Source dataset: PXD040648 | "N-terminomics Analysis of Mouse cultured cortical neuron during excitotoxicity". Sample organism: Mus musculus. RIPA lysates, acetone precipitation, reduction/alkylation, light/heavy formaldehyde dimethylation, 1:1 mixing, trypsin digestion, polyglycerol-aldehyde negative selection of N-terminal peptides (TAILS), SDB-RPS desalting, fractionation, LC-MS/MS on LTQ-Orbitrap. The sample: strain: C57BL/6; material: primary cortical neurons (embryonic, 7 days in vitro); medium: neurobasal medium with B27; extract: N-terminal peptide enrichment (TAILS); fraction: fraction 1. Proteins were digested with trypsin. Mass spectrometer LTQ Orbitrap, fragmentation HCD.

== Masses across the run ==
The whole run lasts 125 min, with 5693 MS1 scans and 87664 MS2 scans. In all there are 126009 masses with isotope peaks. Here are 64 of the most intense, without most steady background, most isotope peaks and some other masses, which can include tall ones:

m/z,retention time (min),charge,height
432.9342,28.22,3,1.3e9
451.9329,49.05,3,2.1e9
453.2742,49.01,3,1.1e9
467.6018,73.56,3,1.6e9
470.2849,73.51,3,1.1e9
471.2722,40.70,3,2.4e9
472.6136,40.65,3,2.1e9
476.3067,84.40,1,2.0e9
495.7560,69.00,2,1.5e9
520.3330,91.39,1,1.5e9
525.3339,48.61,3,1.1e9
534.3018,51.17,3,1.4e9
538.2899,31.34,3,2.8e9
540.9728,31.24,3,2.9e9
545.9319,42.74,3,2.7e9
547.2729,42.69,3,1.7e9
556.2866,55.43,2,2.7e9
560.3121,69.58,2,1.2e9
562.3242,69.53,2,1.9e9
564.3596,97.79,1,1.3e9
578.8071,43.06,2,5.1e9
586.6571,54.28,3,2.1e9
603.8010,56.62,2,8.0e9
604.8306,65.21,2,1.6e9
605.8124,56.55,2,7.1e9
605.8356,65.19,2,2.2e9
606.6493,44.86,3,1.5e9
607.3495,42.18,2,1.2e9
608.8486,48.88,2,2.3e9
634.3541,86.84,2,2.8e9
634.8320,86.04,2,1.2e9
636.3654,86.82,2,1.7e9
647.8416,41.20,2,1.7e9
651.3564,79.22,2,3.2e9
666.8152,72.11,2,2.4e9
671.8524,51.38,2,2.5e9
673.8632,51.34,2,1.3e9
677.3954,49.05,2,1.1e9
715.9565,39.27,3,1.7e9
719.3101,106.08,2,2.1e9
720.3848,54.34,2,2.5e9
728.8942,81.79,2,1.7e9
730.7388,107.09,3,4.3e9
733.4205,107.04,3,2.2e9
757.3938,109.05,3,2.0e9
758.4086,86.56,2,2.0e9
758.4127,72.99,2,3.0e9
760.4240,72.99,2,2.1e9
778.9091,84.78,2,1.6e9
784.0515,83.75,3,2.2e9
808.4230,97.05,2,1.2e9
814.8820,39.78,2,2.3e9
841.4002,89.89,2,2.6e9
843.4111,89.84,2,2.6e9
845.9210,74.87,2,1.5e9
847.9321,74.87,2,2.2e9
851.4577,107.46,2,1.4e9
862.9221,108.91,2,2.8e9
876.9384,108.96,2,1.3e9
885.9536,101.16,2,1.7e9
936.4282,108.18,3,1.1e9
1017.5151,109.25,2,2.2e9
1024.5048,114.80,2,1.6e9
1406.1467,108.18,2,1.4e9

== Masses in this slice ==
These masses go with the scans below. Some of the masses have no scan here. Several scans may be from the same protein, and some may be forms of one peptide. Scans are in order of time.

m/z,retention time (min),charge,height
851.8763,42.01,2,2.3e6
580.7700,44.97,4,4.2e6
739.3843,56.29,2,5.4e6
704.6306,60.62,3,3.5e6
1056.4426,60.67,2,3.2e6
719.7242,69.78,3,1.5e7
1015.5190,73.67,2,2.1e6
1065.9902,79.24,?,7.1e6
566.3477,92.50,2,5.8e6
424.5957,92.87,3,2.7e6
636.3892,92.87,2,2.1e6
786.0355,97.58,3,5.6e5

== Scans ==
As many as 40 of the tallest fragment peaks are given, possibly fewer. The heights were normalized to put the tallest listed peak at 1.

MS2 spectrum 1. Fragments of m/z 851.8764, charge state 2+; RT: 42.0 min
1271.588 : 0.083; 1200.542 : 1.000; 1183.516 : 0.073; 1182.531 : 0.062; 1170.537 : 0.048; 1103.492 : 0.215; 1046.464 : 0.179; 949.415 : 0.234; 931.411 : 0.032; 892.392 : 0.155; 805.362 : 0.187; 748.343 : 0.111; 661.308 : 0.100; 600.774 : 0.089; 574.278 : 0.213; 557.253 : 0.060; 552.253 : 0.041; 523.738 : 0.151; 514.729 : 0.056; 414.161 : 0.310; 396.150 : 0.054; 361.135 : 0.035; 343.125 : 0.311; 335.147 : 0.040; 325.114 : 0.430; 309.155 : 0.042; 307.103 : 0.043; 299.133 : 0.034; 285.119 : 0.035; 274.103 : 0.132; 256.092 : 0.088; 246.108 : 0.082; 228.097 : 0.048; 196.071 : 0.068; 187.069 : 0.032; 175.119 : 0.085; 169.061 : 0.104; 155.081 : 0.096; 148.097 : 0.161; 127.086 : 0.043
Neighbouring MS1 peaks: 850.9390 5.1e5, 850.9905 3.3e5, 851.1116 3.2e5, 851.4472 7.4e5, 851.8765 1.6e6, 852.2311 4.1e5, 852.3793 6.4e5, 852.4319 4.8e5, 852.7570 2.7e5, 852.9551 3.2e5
Candidate peptides: {"(ac)-SGSSAAPGPGSGSSPAAC(cam)R": 0.99}
Protein: DENN domain-containing protein 5B (Dennd5b, A2RSQ0)
Identified fragments:
1271.588 : 0.083 (y14); 1200.542 : 1.000 (y13); 1183.516 : 0.073 (y13-NH3); 1182.531 : 0.062 (y13-H2O); 1170.537 : 0.048 (n/a); 1103.492 : 0.215 (y12); 1046.464 : 0.179 (y11); 949.415 : 0.234 (y10); 931.411 : 0.032 (y10-H2O); 892.392 : 0.155 (y9); 805.362 : 0.187 (y8); 748.343 : 0.111 (y7); 661.308 : 0.100 (y6); 600.774 : 0.089 (y13++); 574.278 : 0.213 (y5); 557.253 : 0.060 (y5-NH3); 552.253 : 0.041 (y12++); 523.738 : 0.151 (y11++); 514.729 : 0.056 (y11-H2O++); 414.161 : 0.310 (b5-H2O); 396.150 : 0.054 (n/a); 361.135 : 0.035 (b4); 343.125 : 0.311 (b4-H2O); 335.147 : 0.040 (y2); 325.114 : 0.430 (n/a); 309.155 : 0.042 (int PGPG); 307.103 : 0.043 (n/a); 299.133 : 0.034 (int GPGS); 285.119 : 0.035 (n/a); 274.103 : 0.132 (b3); 256.092 : 0.088 (b3-H2O); 246.108 : 0.082 (a3); 228.097 : 0.048 (n/a); 196.071 : 0.068 (n/a); 187.069 : 0.032 (b2); 175.119 : 0.085 (y1); 169.061 : 0.104 (b2-H2O); 155.081 : 0.096 (int PG); 148.097 : 0.161 (n/a); 127.086 : 0.043 (int PG-CO)

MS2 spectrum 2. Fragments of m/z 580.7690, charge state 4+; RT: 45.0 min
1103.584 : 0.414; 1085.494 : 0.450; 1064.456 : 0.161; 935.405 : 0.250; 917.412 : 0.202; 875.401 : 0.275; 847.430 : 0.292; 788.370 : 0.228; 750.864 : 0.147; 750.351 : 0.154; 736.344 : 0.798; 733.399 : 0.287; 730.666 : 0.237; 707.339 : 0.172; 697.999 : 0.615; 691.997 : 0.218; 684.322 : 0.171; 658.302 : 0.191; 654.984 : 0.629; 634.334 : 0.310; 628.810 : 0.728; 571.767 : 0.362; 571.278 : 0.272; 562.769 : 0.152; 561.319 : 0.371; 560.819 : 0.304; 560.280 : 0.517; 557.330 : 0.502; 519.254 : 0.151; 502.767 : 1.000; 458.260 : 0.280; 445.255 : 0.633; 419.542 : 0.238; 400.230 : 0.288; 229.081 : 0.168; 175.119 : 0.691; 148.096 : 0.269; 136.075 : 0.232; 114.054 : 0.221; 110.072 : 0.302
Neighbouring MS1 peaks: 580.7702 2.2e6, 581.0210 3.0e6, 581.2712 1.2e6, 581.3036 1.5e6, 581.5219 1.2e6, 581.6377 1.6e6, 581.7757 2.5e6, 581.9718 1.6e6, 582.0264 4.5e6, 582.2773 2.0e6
Candidate peptides: {"ADEGK(but)SYNEHDDRVSFPQR": 0.55}
Protein: Nuclear RNA export factor 1 (Nxf1, Q99JX7), if the peptide is right
Identified fragments:
1103.584 : 0.414 (n/a); 1085.494 : 0.450 (n/a); 1064.456 : 0.161 (b9); 935.405 : 0.250 (b8); 917.412 : 0.202 (n/a); 875.401 : 0.275 (y14++); 847.430 : 0.292 (n/a); 788.370 : 0.228 (n/a); 750.864 : 0.147 (n/a); 750.351 : 0.154 (y12++); 736.344 : 0.798 (n/a); 733.399 : 0.287 (y6); 730.666 : 0.237 (n/a); 707.339 : 0.172 (n/a); 697.999 : 0.615 (n/a); 691.997 : 0.218 (n/a); 684.322 : 0.171 (y11-H2O++); 658.302 : 0.191 (b6); 654.984 : 0.629 (n/a); 634.334 : 0.310 (y5); 628.810 : 0.728 (y10++); 571.767 : 0.362 (n/a); 571.278 : 0.272 (b5); 562.769 : 0.152 (n/a); 561.319 : 0.371 (n/a); 560.819 : 0.304 (n/a); 560.280 : 0.517 (y9++); 557.330 : 0.502 (n/a); 519.254 : 0.151 (n/a); 502.767 : 1.000 (y8++); 458.260 : 0.280 (n/a); 445.255 : 0.633 (y7++); 419.542 : 0.238 (y10+++); 400.230 : 0.288 (y3); 229.081 : 0.168 (n/a); 175.119 : 0.691 (y1); 148.096 : 0.269 (n/a); 136.075 : 0.232 (Imm-Y); 114.054 : 0.221 (n/a); 110.072 : 0.302 (Imm-H)

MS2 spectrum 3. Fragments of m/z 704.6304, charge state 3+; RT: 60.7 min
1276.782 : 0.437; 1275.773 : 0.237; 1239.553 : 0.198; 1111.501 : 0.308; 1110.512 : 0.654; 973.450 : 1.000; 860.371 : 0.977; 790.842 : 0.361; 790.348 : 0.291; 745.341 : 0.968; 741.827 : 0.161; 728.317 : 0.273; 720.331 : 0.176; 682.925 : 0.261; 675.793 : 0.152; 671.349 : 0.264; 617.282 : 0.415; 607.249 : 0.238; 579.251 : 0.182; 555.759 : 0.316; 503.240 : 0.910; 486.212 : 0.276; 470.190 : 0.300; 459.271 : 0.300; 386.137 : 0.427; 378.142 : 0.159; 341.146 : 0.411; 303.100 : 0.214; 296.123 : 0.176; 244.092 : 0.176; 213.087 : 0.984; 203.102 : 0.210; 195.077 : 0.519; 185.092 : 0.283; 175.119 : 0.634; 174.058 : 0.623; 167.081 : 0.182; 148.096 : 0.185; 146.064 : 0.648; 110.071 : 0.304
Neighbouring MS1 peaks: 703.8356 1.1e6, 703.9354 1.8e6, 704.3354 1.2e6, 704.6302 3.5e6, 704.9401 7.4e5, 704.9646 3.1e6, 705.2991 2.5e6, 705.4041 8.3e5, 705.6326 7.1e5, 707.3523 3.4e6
Candidate peptides: {"(ac)-METEPDQEHLDQNPC(cam)AR": 0.99}
Protein: Vacuolar protein sorting-associated protein 8 homolog (Vps8, Q0P5W1)
Identified fragments:
1276.782 : 0.437 (n/a); 1275.773 : 0.237 (n/a); 1239.553 : 0.198 (y10); 1111.501 : 0.308 (n/a); 1110.512 : 0.654 (y9); 973.450 : 1.000 (y8); 860.371 : 0.977 (y7); 790.842 : 0.361 (n/a); 790.348 : 0.291 (y13++); 745.341 : 0.968 (y6); 741.827 : 0.161 (y12++); 728.317 : 0.273 (y6-NH3); 720.331 : 0.176 (int PDQEHL); 682.925 : 0.261 (n/a); 675.793 : 0.152 (y11-NH3++); 671.349 : 0.264 (n/a); 617.282 : 0.415 (y5); 607.249 : 0.238 (int PDQEH); 579.251 : 0.182 (n/a); 555.759 : 0.316 (y9++); 503.240 : 0.910 (y4); 486.212 : 0.276 (y4-NH3); 470.190 : 0.300 (int EPDQ); 459.271 : 0.300 (n/a); 386.137 : 0.427 (b3-H2O); 378.142 : 0.159 (n/a); 341.146 : 0.411 (int PDQ); 303.100 : 0.214 (b2); 296.123 : 0.176 (n/a); 244.092 : 0.176 (int DQ); 213.087 : 0.984 (int PD); 203.102 : 0.210 (n/a); 195.077 : 0.519 (n/a); 185.092 : 0.283 (int PD-CO); 175.119 : 0.634 (y1); 174.058 : 0.623 (b1); 167.081 : 0.182 (n/a); 148.096 : 0.185 (n/a); 146.064 : 0.648 (a1); 110.071 : 0.304 (Imm-H)

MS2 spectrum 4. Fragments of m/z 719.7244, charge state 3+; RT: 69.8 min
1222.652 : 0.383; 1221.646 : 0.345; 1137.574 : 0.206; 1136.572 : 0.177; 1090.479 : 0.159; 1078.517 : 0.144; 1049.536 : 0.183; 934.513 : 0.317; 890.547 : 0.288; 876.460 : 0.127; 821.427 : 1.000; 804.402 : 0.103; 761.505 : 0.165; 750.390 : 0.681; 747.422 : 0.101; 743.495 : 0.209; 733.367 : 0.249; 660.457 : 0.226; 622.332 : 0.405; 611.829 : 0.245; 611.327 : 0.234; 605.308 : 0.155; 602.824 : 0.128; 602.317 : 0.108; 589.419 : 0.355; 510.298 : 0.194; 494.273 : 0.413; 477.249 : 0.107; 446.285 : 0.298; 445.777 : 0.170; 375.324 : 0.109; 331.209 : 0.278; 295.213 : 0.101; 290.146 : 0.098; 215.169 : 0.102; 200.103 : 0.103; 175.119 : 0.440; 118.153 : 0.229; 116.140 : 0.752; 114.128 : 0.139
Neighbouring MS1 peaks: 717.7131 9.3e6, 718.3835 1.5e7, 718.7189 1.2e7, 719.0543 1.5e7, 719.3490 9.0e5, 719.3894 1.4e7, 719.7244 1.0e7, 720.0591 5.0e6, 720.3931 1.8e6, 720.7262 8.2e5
Candidate peptides: {"(me2+4)-LAK(me2+4)VDATEESDLAQQYGVR": 0.90}
Protein: Protein disulfide-isomerase (P4hb, P09103)
Identified fragments:
1222.652 : 0.383 (n/a); 1221.646 : 0.345 (n/a); 1137.574 : 0.206 (y10 M+1); 1136.572 : 0.177 (y10); 1090.479 : 0.159 (n/a); 1078.517 : 0.144 (n/a); 1049.536 : 0.183 (y9); 934.513 : 0.317 (y8); 890.547 : 0.288 (n/a); 876.460 : 0.127 (n/a); 821.427 : 1.000 (y7); 804.402 : 0.103 (y7-NH3); 761.505 : 0.165 (n/a); 750.390 : 0.681 (y6); 747.422 : 0.101 (n/a); 743.495 : 0.209 (n/a); 733.367 : 0.249 (y6-NH3); 660.457 : 0.226 (n/a); 622.332 : 0.405 (y5); 611.829 : 0.245 (n/a); 611.327 : 0.234 (n/a); 605.308 : 0.155 (y5-NH3); 602.824 : 0.128 (n/a); 602.317 : 0.108 (n/a); 589.419 : 0.355 (n/a); 510.298 : 0.194 (n/a); 494.273 : 0.413 (y4); 477.249 : 0.107 (y4-NH3); 446.285 : 0.298 (n/a); 445.777 : 0.170 (n/a); 375.324 : 0.109 (n/a); 331.209 : 0.278 (y3); 295.213 : 0.101 (n/a); 290.146 : 0.098 (n/a); 215.169 : 0.102 (n/a); 200.103 : 0.103 (int AQ); 175.119 : 0.440 (y1); 118.153 : 0.229 (a1); 116.140 : 0.752 (n/a); 114.128 : 0.139 (n/a)

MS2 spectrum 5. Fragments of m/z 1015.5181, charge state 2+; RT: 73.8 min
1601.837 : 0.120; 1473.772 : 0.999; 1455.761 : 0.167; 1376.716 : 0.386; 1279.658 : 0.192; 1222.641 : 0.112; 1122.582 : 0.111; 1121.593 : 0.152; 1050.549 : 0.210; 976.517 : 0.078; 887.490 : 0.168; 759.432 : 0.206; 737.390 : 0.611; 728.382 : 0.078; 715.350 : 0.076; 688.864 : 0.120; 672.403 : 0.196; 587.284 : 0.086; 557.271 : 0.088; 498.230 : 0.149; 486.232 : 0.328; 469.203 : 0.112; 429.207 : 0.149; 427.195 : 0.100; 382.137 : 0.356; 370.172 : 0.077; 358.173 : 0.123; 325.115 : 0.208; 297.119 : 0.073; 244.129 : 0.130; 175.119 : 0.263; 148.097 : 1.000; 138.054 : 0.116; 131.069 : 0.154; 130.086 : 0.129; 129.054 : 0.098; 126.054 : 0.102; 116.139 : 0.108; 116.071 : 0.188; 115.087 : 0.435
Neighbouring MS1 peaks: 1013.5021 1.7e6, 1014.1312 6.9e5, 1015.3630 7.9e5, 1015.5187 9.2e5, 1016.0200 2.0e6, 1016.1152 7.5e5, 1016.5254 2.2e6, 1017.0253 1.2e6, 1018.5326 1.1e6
Candidate peptides: {"(me2)-NTNAGAPPGTAYQSPLSLSR": 0.90}
Protein: 2-oxoglutarate dehydrogenase complex component E1 (Ogdh, Q60597)
Identified fragments:
1601.837 : 0.120 (y16); 1473.772 : 0.999 (y14); 1455.761 : 0.167 (y14-H2O); 1376.716 : 0.386 (y13); 1279.658 : 0.192 (y12); 1222.641 : 0.112 (y11); 1122.582 : 0.111 (n/a); 1121.593 : 0.152 (y10); 1050.549 : 0.210 (y9); 976.517 : 0.078 (n/a); 887.490 : 0.168 (y8); 759.432 : 0.206 (y7); 737.390 : 0.611 (y14++); 728.382 : 0.078 (y14-H2O++); 715.350 : 0.076 (n/a); 688.864 : 0.120 (y13++); 672.403 : 0.196 (y6); 587.284 : 0.086 (int PPGTAY); 557.271 : 0.088 (b6); 498.230 : 0.149 (n/a); 486.232 : 0.328 (b5); 469.203 : 0.112 (b5-NH3); 429.207 : 0.149 (b4); 427.195 : 0.100 (n/a); 382.137 : 0.356 (n/a); 370.172 : 0.077 (n/a); 358.173 : 0.123 (b3); 325.115 : 0.208 (n/a); 297.119 : 0.073 (n/a); 244.129 : 0.130 (b2); 175.119 : 0.263 (y1); 148.097 : 1.000 (n/a); 138.054 : 0.116 (n/a); 131.069 : 0.154 (n/a); 130.086 : 0.129 (n/a); 129.054 : 0.098 (n/a); 126.054 : 0.102 (n/a); 116.139 : 0.108 (n/a); 116.071 : 0.188 (n/a); 115.087 : 0.435 (a1)

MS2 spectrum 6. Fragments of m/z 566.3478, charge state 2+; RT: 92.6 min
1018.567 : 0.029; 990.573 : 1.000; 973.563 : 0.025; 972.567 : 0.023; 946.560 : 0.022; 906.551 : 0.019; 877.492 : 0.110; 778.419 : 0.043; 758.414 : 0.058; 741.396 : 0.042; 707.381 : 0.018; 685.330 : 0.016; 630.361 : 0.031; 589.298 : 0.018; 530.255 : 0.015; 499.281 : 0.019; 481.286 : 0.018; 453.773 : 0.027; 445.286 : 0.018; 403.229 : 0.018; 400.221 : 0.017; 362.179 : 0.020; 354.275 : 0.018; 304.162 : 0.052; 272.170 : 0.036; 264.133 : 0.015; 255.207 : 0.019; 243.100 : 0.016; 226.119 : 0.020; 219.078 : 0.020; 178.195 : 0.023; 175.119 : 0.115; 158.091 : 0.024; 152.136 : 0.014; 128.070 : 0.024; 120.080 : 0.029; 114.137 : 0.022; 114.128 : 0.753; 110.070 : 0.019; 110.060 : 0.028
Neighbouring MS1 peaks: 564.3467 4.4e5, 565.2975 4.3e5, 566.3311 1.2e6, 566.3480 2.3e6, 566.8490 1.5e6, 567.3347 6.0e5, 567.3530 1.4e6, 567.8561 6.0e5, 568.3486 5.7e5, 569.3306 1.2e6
Candidate peptides: {"(me2)-ILVATNLFGR": 0.90}
Protein: ATP-dependent RNA helicase DDX39A (Ddx39a, Q8VDW0) (or a close relative)
Identified fragments:
1018.567 : 0.029 (n/a); 990.573 : 1.000 (y9); 973.563 : 0.025 (y9-H2O M+1); 972.567 : 0.023 (y9-H2O); 946.560 : 0.022 (n/a); 906.551 : 0.019 (n/a); 877.492 : 0.110 (y8); 778.419 : 0.043 (y7); 758.414 : 0.058 (n/a); 741.396 : 0.042 (n/a); 707.381 : 0.018 (y6); 685.330 : 0.016 (n/a); 630.361 : 0.031 (n/a); 589.298 : 0.018 (n/a); 530.255 : 0.015 (n/a); 499.281 : 0.019 (n/a); 481.286 : 0.018 (n/a); 453.773 : 0.027 (n/a); 445.286 : 0.018 (n/a); 403.229 : 0.018 (n/a); 400.221 : 0.017 (int ATNL); 362.179 : 0.020 (y3-NH3); 354.275 : 0.018 (b3); 304.162 : 0.052 (n/a); 272.170 : 0.036 (n/a); 264.133 : 0.015 (n/a); 255.207 : 0.019 (b2); 243.100 : 0.016 (n/a); 226.119 : 0.020 (n/a); 219.078 : 0.020 (n/a); 178.195 : 0.023 (n/a); 175.119 : 0.115 (y1); 158.091 : 0.024 (y1-NH3); 152.136 : 0.014 (n/a); 128.070 : 0.024 (n/a); 120.080 : 0.029 (Imm-F); 114.137 : 0.022 (n/a); 114.128 : 0.753 (a1); 110.070 : 0.019 (n/a); 110.060 : 0.028 (n/a)

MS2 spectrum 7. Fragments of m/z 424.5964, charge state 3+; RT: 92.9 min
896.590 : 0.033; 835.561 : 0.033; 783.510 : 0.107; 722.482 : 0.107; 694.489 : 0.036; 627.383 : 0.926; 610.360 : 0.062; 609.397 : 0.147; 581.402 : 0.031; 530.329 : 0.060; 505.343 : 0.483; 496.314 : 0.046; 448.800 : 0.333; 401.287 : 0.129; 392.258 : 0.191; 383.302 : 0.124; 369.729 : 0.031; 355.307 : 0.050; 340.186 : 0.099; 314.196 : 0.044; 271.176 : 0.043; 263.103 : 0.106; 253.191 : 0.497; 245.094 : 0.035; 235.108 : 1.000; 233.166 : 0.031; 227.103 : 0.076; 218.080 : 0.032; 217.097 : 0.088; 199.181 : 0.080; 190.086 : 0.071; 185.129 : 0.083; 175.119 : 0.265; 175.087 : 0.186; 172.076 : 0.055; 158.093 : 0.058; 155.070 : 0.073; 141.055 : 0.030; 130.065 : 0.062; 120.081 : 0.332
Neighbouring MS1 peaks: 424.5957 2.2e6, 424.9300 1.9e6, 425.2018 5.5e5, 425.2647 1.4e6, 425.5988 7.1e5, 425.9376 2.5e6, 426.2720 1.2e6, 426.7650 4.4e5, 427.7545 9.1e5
Candidate peptides: {"DFLLK(me2)PELLR": 0.90}
Protein: ATP-dependent RNA helicase DDX39A (Ddx39a, Q8VDW0) (or a close relative)
Identified fragments:
896.590 : 0.033 (y7); 835.561 : 0.033 (n/a); 783.510 : 0.107 (y6); 722.482 : 0.107 (n/a); 694.489 : 0.036 (n/a); 627.383 : 0.926 (y5); 610.360 : 0.062 (y5-NH3); 609.397 : 0.147 (n/a); 581.402 : 0.031 (n/a); 530.329 : 0.060 (y4); 505.343 : 0.483 (y8++); 496.314 : 0.046 (int LK(me2)PE); 448.800 : 0.333 (y7++); 401.287 : 0.129 (y3); 392.258 : 0.191 (y6++); 383.302 : 0.124 (int LLK(me2)); 369.729 : 0.031 (n/a); 355.307 : 0.050 (n/a); 340.186 : 0.099 (int PEL); 314.196 : 0.044 (y5++); 271.176 : 0.043 (y2-NH3); 263.103 : 0.106 (b2); 253.191 : 0.497 (n/a); 245.094 : 0.035 (b2-H2O); 235.108 : 1.000 (a2); 233.166 : 0.031 (n/a); 227.103 : 0.076 (int PE); 218.080 : 0.032 (n/a); 217.097 : 0.088 (n/a); 199.181 : 0.080 (n/a); 190.086 : 0.071 (n/a); 185.129 : 0.083 (n/a); 175.119 : 0.265 (y1); 175.087 : 0.186 (n/a); 172.076 : 0.055 (n/a); 158.093 : 0.058 (y1-NH3); 155.070 : 0.073 (n/a); 141.055 : 0.030 (n/a); 130.065 : 0.062 (n/a); 120.081 : 0.332 (Imm-F)

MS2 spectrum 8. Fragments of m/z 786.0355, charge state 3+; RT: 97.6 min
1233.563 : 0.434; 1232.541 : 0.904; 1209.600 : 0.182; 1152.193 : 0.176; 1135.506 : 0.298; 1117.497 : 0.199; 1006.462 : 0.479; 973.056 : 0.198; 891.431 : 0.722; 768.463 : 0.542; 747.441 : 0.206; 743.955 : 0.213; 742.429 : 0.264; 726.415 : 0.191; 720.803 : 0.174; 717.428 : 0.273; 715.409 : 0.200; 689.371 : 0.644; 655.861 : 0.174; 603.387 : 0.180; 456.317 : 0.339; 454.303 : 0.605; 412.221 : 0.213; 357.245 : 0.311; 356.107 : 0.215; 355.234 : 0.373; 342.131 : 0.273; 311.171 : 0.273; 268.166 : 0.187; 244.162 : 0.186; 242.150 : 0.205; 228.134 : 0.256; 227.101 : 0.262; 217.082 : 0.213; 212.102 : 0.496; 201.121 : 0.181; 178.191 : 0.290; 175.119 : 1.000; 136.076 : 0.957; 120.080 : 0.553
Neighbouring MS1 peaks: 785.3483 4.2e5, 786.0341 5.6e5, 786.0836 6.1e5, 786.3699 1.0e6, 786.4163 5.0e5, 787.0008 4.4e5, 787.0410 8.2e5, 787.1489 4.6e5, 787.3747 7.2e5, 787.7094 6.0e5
Candidate peptides: {"(me2)-VNIVFNYDMPEDSDTYLHR": 0.90}
Protein: ATP-dependent RNA helicase DDX39A (Ddx39a, Q8VDW0)
Identified fragments:
1233.563 : 0.434 (n/a); 1232.541 : 0.904 (y10); 1209.600 : 0.182 (n/a); 1152.193 : 0.176 (n/a); 1135.506 : 0.298 (y9); 1117.497 : 0.199 (y9-H2O); 1006.462 : 0.479 (y8); 973.056 : 0.198 (n/a); 891.431 : 0.722 (y7); 768.463 : 0.542 (n/a); 747.441 : 0.206 (n/a); 743.955 : 0.213 (n/a); 742.429 : 0.264 (n/a); 726.415 : 0.191 (n/a); 720.803 : 0.174 (n/a); 717.428 : 0.273 (n/a); 715.409 : 0.200 (b6); 689.371 : 0.644 (y5); 655.861 : 0.174 (n/a); 603.387 : 0.180 (n/a); 456.317 : 0.339 (n/a); 454.303 : 0.605 (b4); 412.221 : 0.213 (n/a); 357.245 : 0.311 (n/a); 356.107 : 0.215 (n/a); 355.234 : 0.373 (b3); 342.131 : 0.273 (int PED); 311.171 : 0.273 (n/a); 268.166 : 0.187 (n/a); 244.162 : 0.186 (n/a); 242.150 : 0.205 (b2); 228.134 : 0.256 (int NI); 227.101 : 0.262 (int PE); 217.082 : 0.213 (int DT); 212.102 : 0.496 (n/a); 201.121 : 0.181 (n/a); 178.191 : 0.290 (n/a); 175.119 : 1.000 (y1); 136.076 : 0.957 (Imm-Y); 120.080 : 0.553 (Imm-F)

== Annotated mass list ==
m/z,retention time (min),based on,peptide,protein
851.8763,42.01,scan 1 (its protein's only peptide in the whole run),(ac)-SGSSAAPGPGSGSSPAAC(cam)R,Dennd5b (rests on one peptide)
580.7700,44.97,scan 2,ADEGK(but)SYNEHDDRVSFPQR (uncertain),"Nxf1, if the peptide is right"
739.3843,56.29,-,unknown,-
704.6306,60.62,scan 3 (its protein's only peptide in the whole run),(ac)-METEPDQEHLDQNPC(cam)AR,Vps8 (rests on one peptide)
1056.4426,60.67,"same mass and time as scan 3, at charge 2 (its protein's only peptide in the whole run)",(ac)-METEPDQEHLDQNPC(cam)AR,Vps8 (rests on one peptide)
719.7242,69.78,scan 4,(me2+4)-LAK(me2+4)VDATEESDLAQQYGVR,P4hb
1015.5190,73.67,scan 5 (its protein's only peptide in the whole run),(me2)-NTNAGAPPGTAYQSPLSLSR,Ogdh (rests on one peptide)
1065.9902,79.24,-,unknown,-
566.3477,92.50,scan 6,(me2)-ILVATNLFGR,Ddx39a (or a close relative)
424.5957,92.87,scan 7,DFLLK(me2)PELLR,Ddx39a (or a close relative)
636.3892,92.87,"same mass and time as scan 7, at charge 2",DFLLK(me2)PELLR,Ddx39a (or a close relative)
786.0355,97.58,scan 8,(me2)-VNIVFNYDMPEDSDTYLHR,Ddx39a

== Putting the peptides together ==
- Scans 6, 7 and 8: 3 peptides of ATP-dependent RNA helicase DDX39A (Ddx39a, Q8VDW0). These scans cover residues 48-57, 339-348 and 355-373 of its 427 residues. 2 of the peptides could also come from a close relative.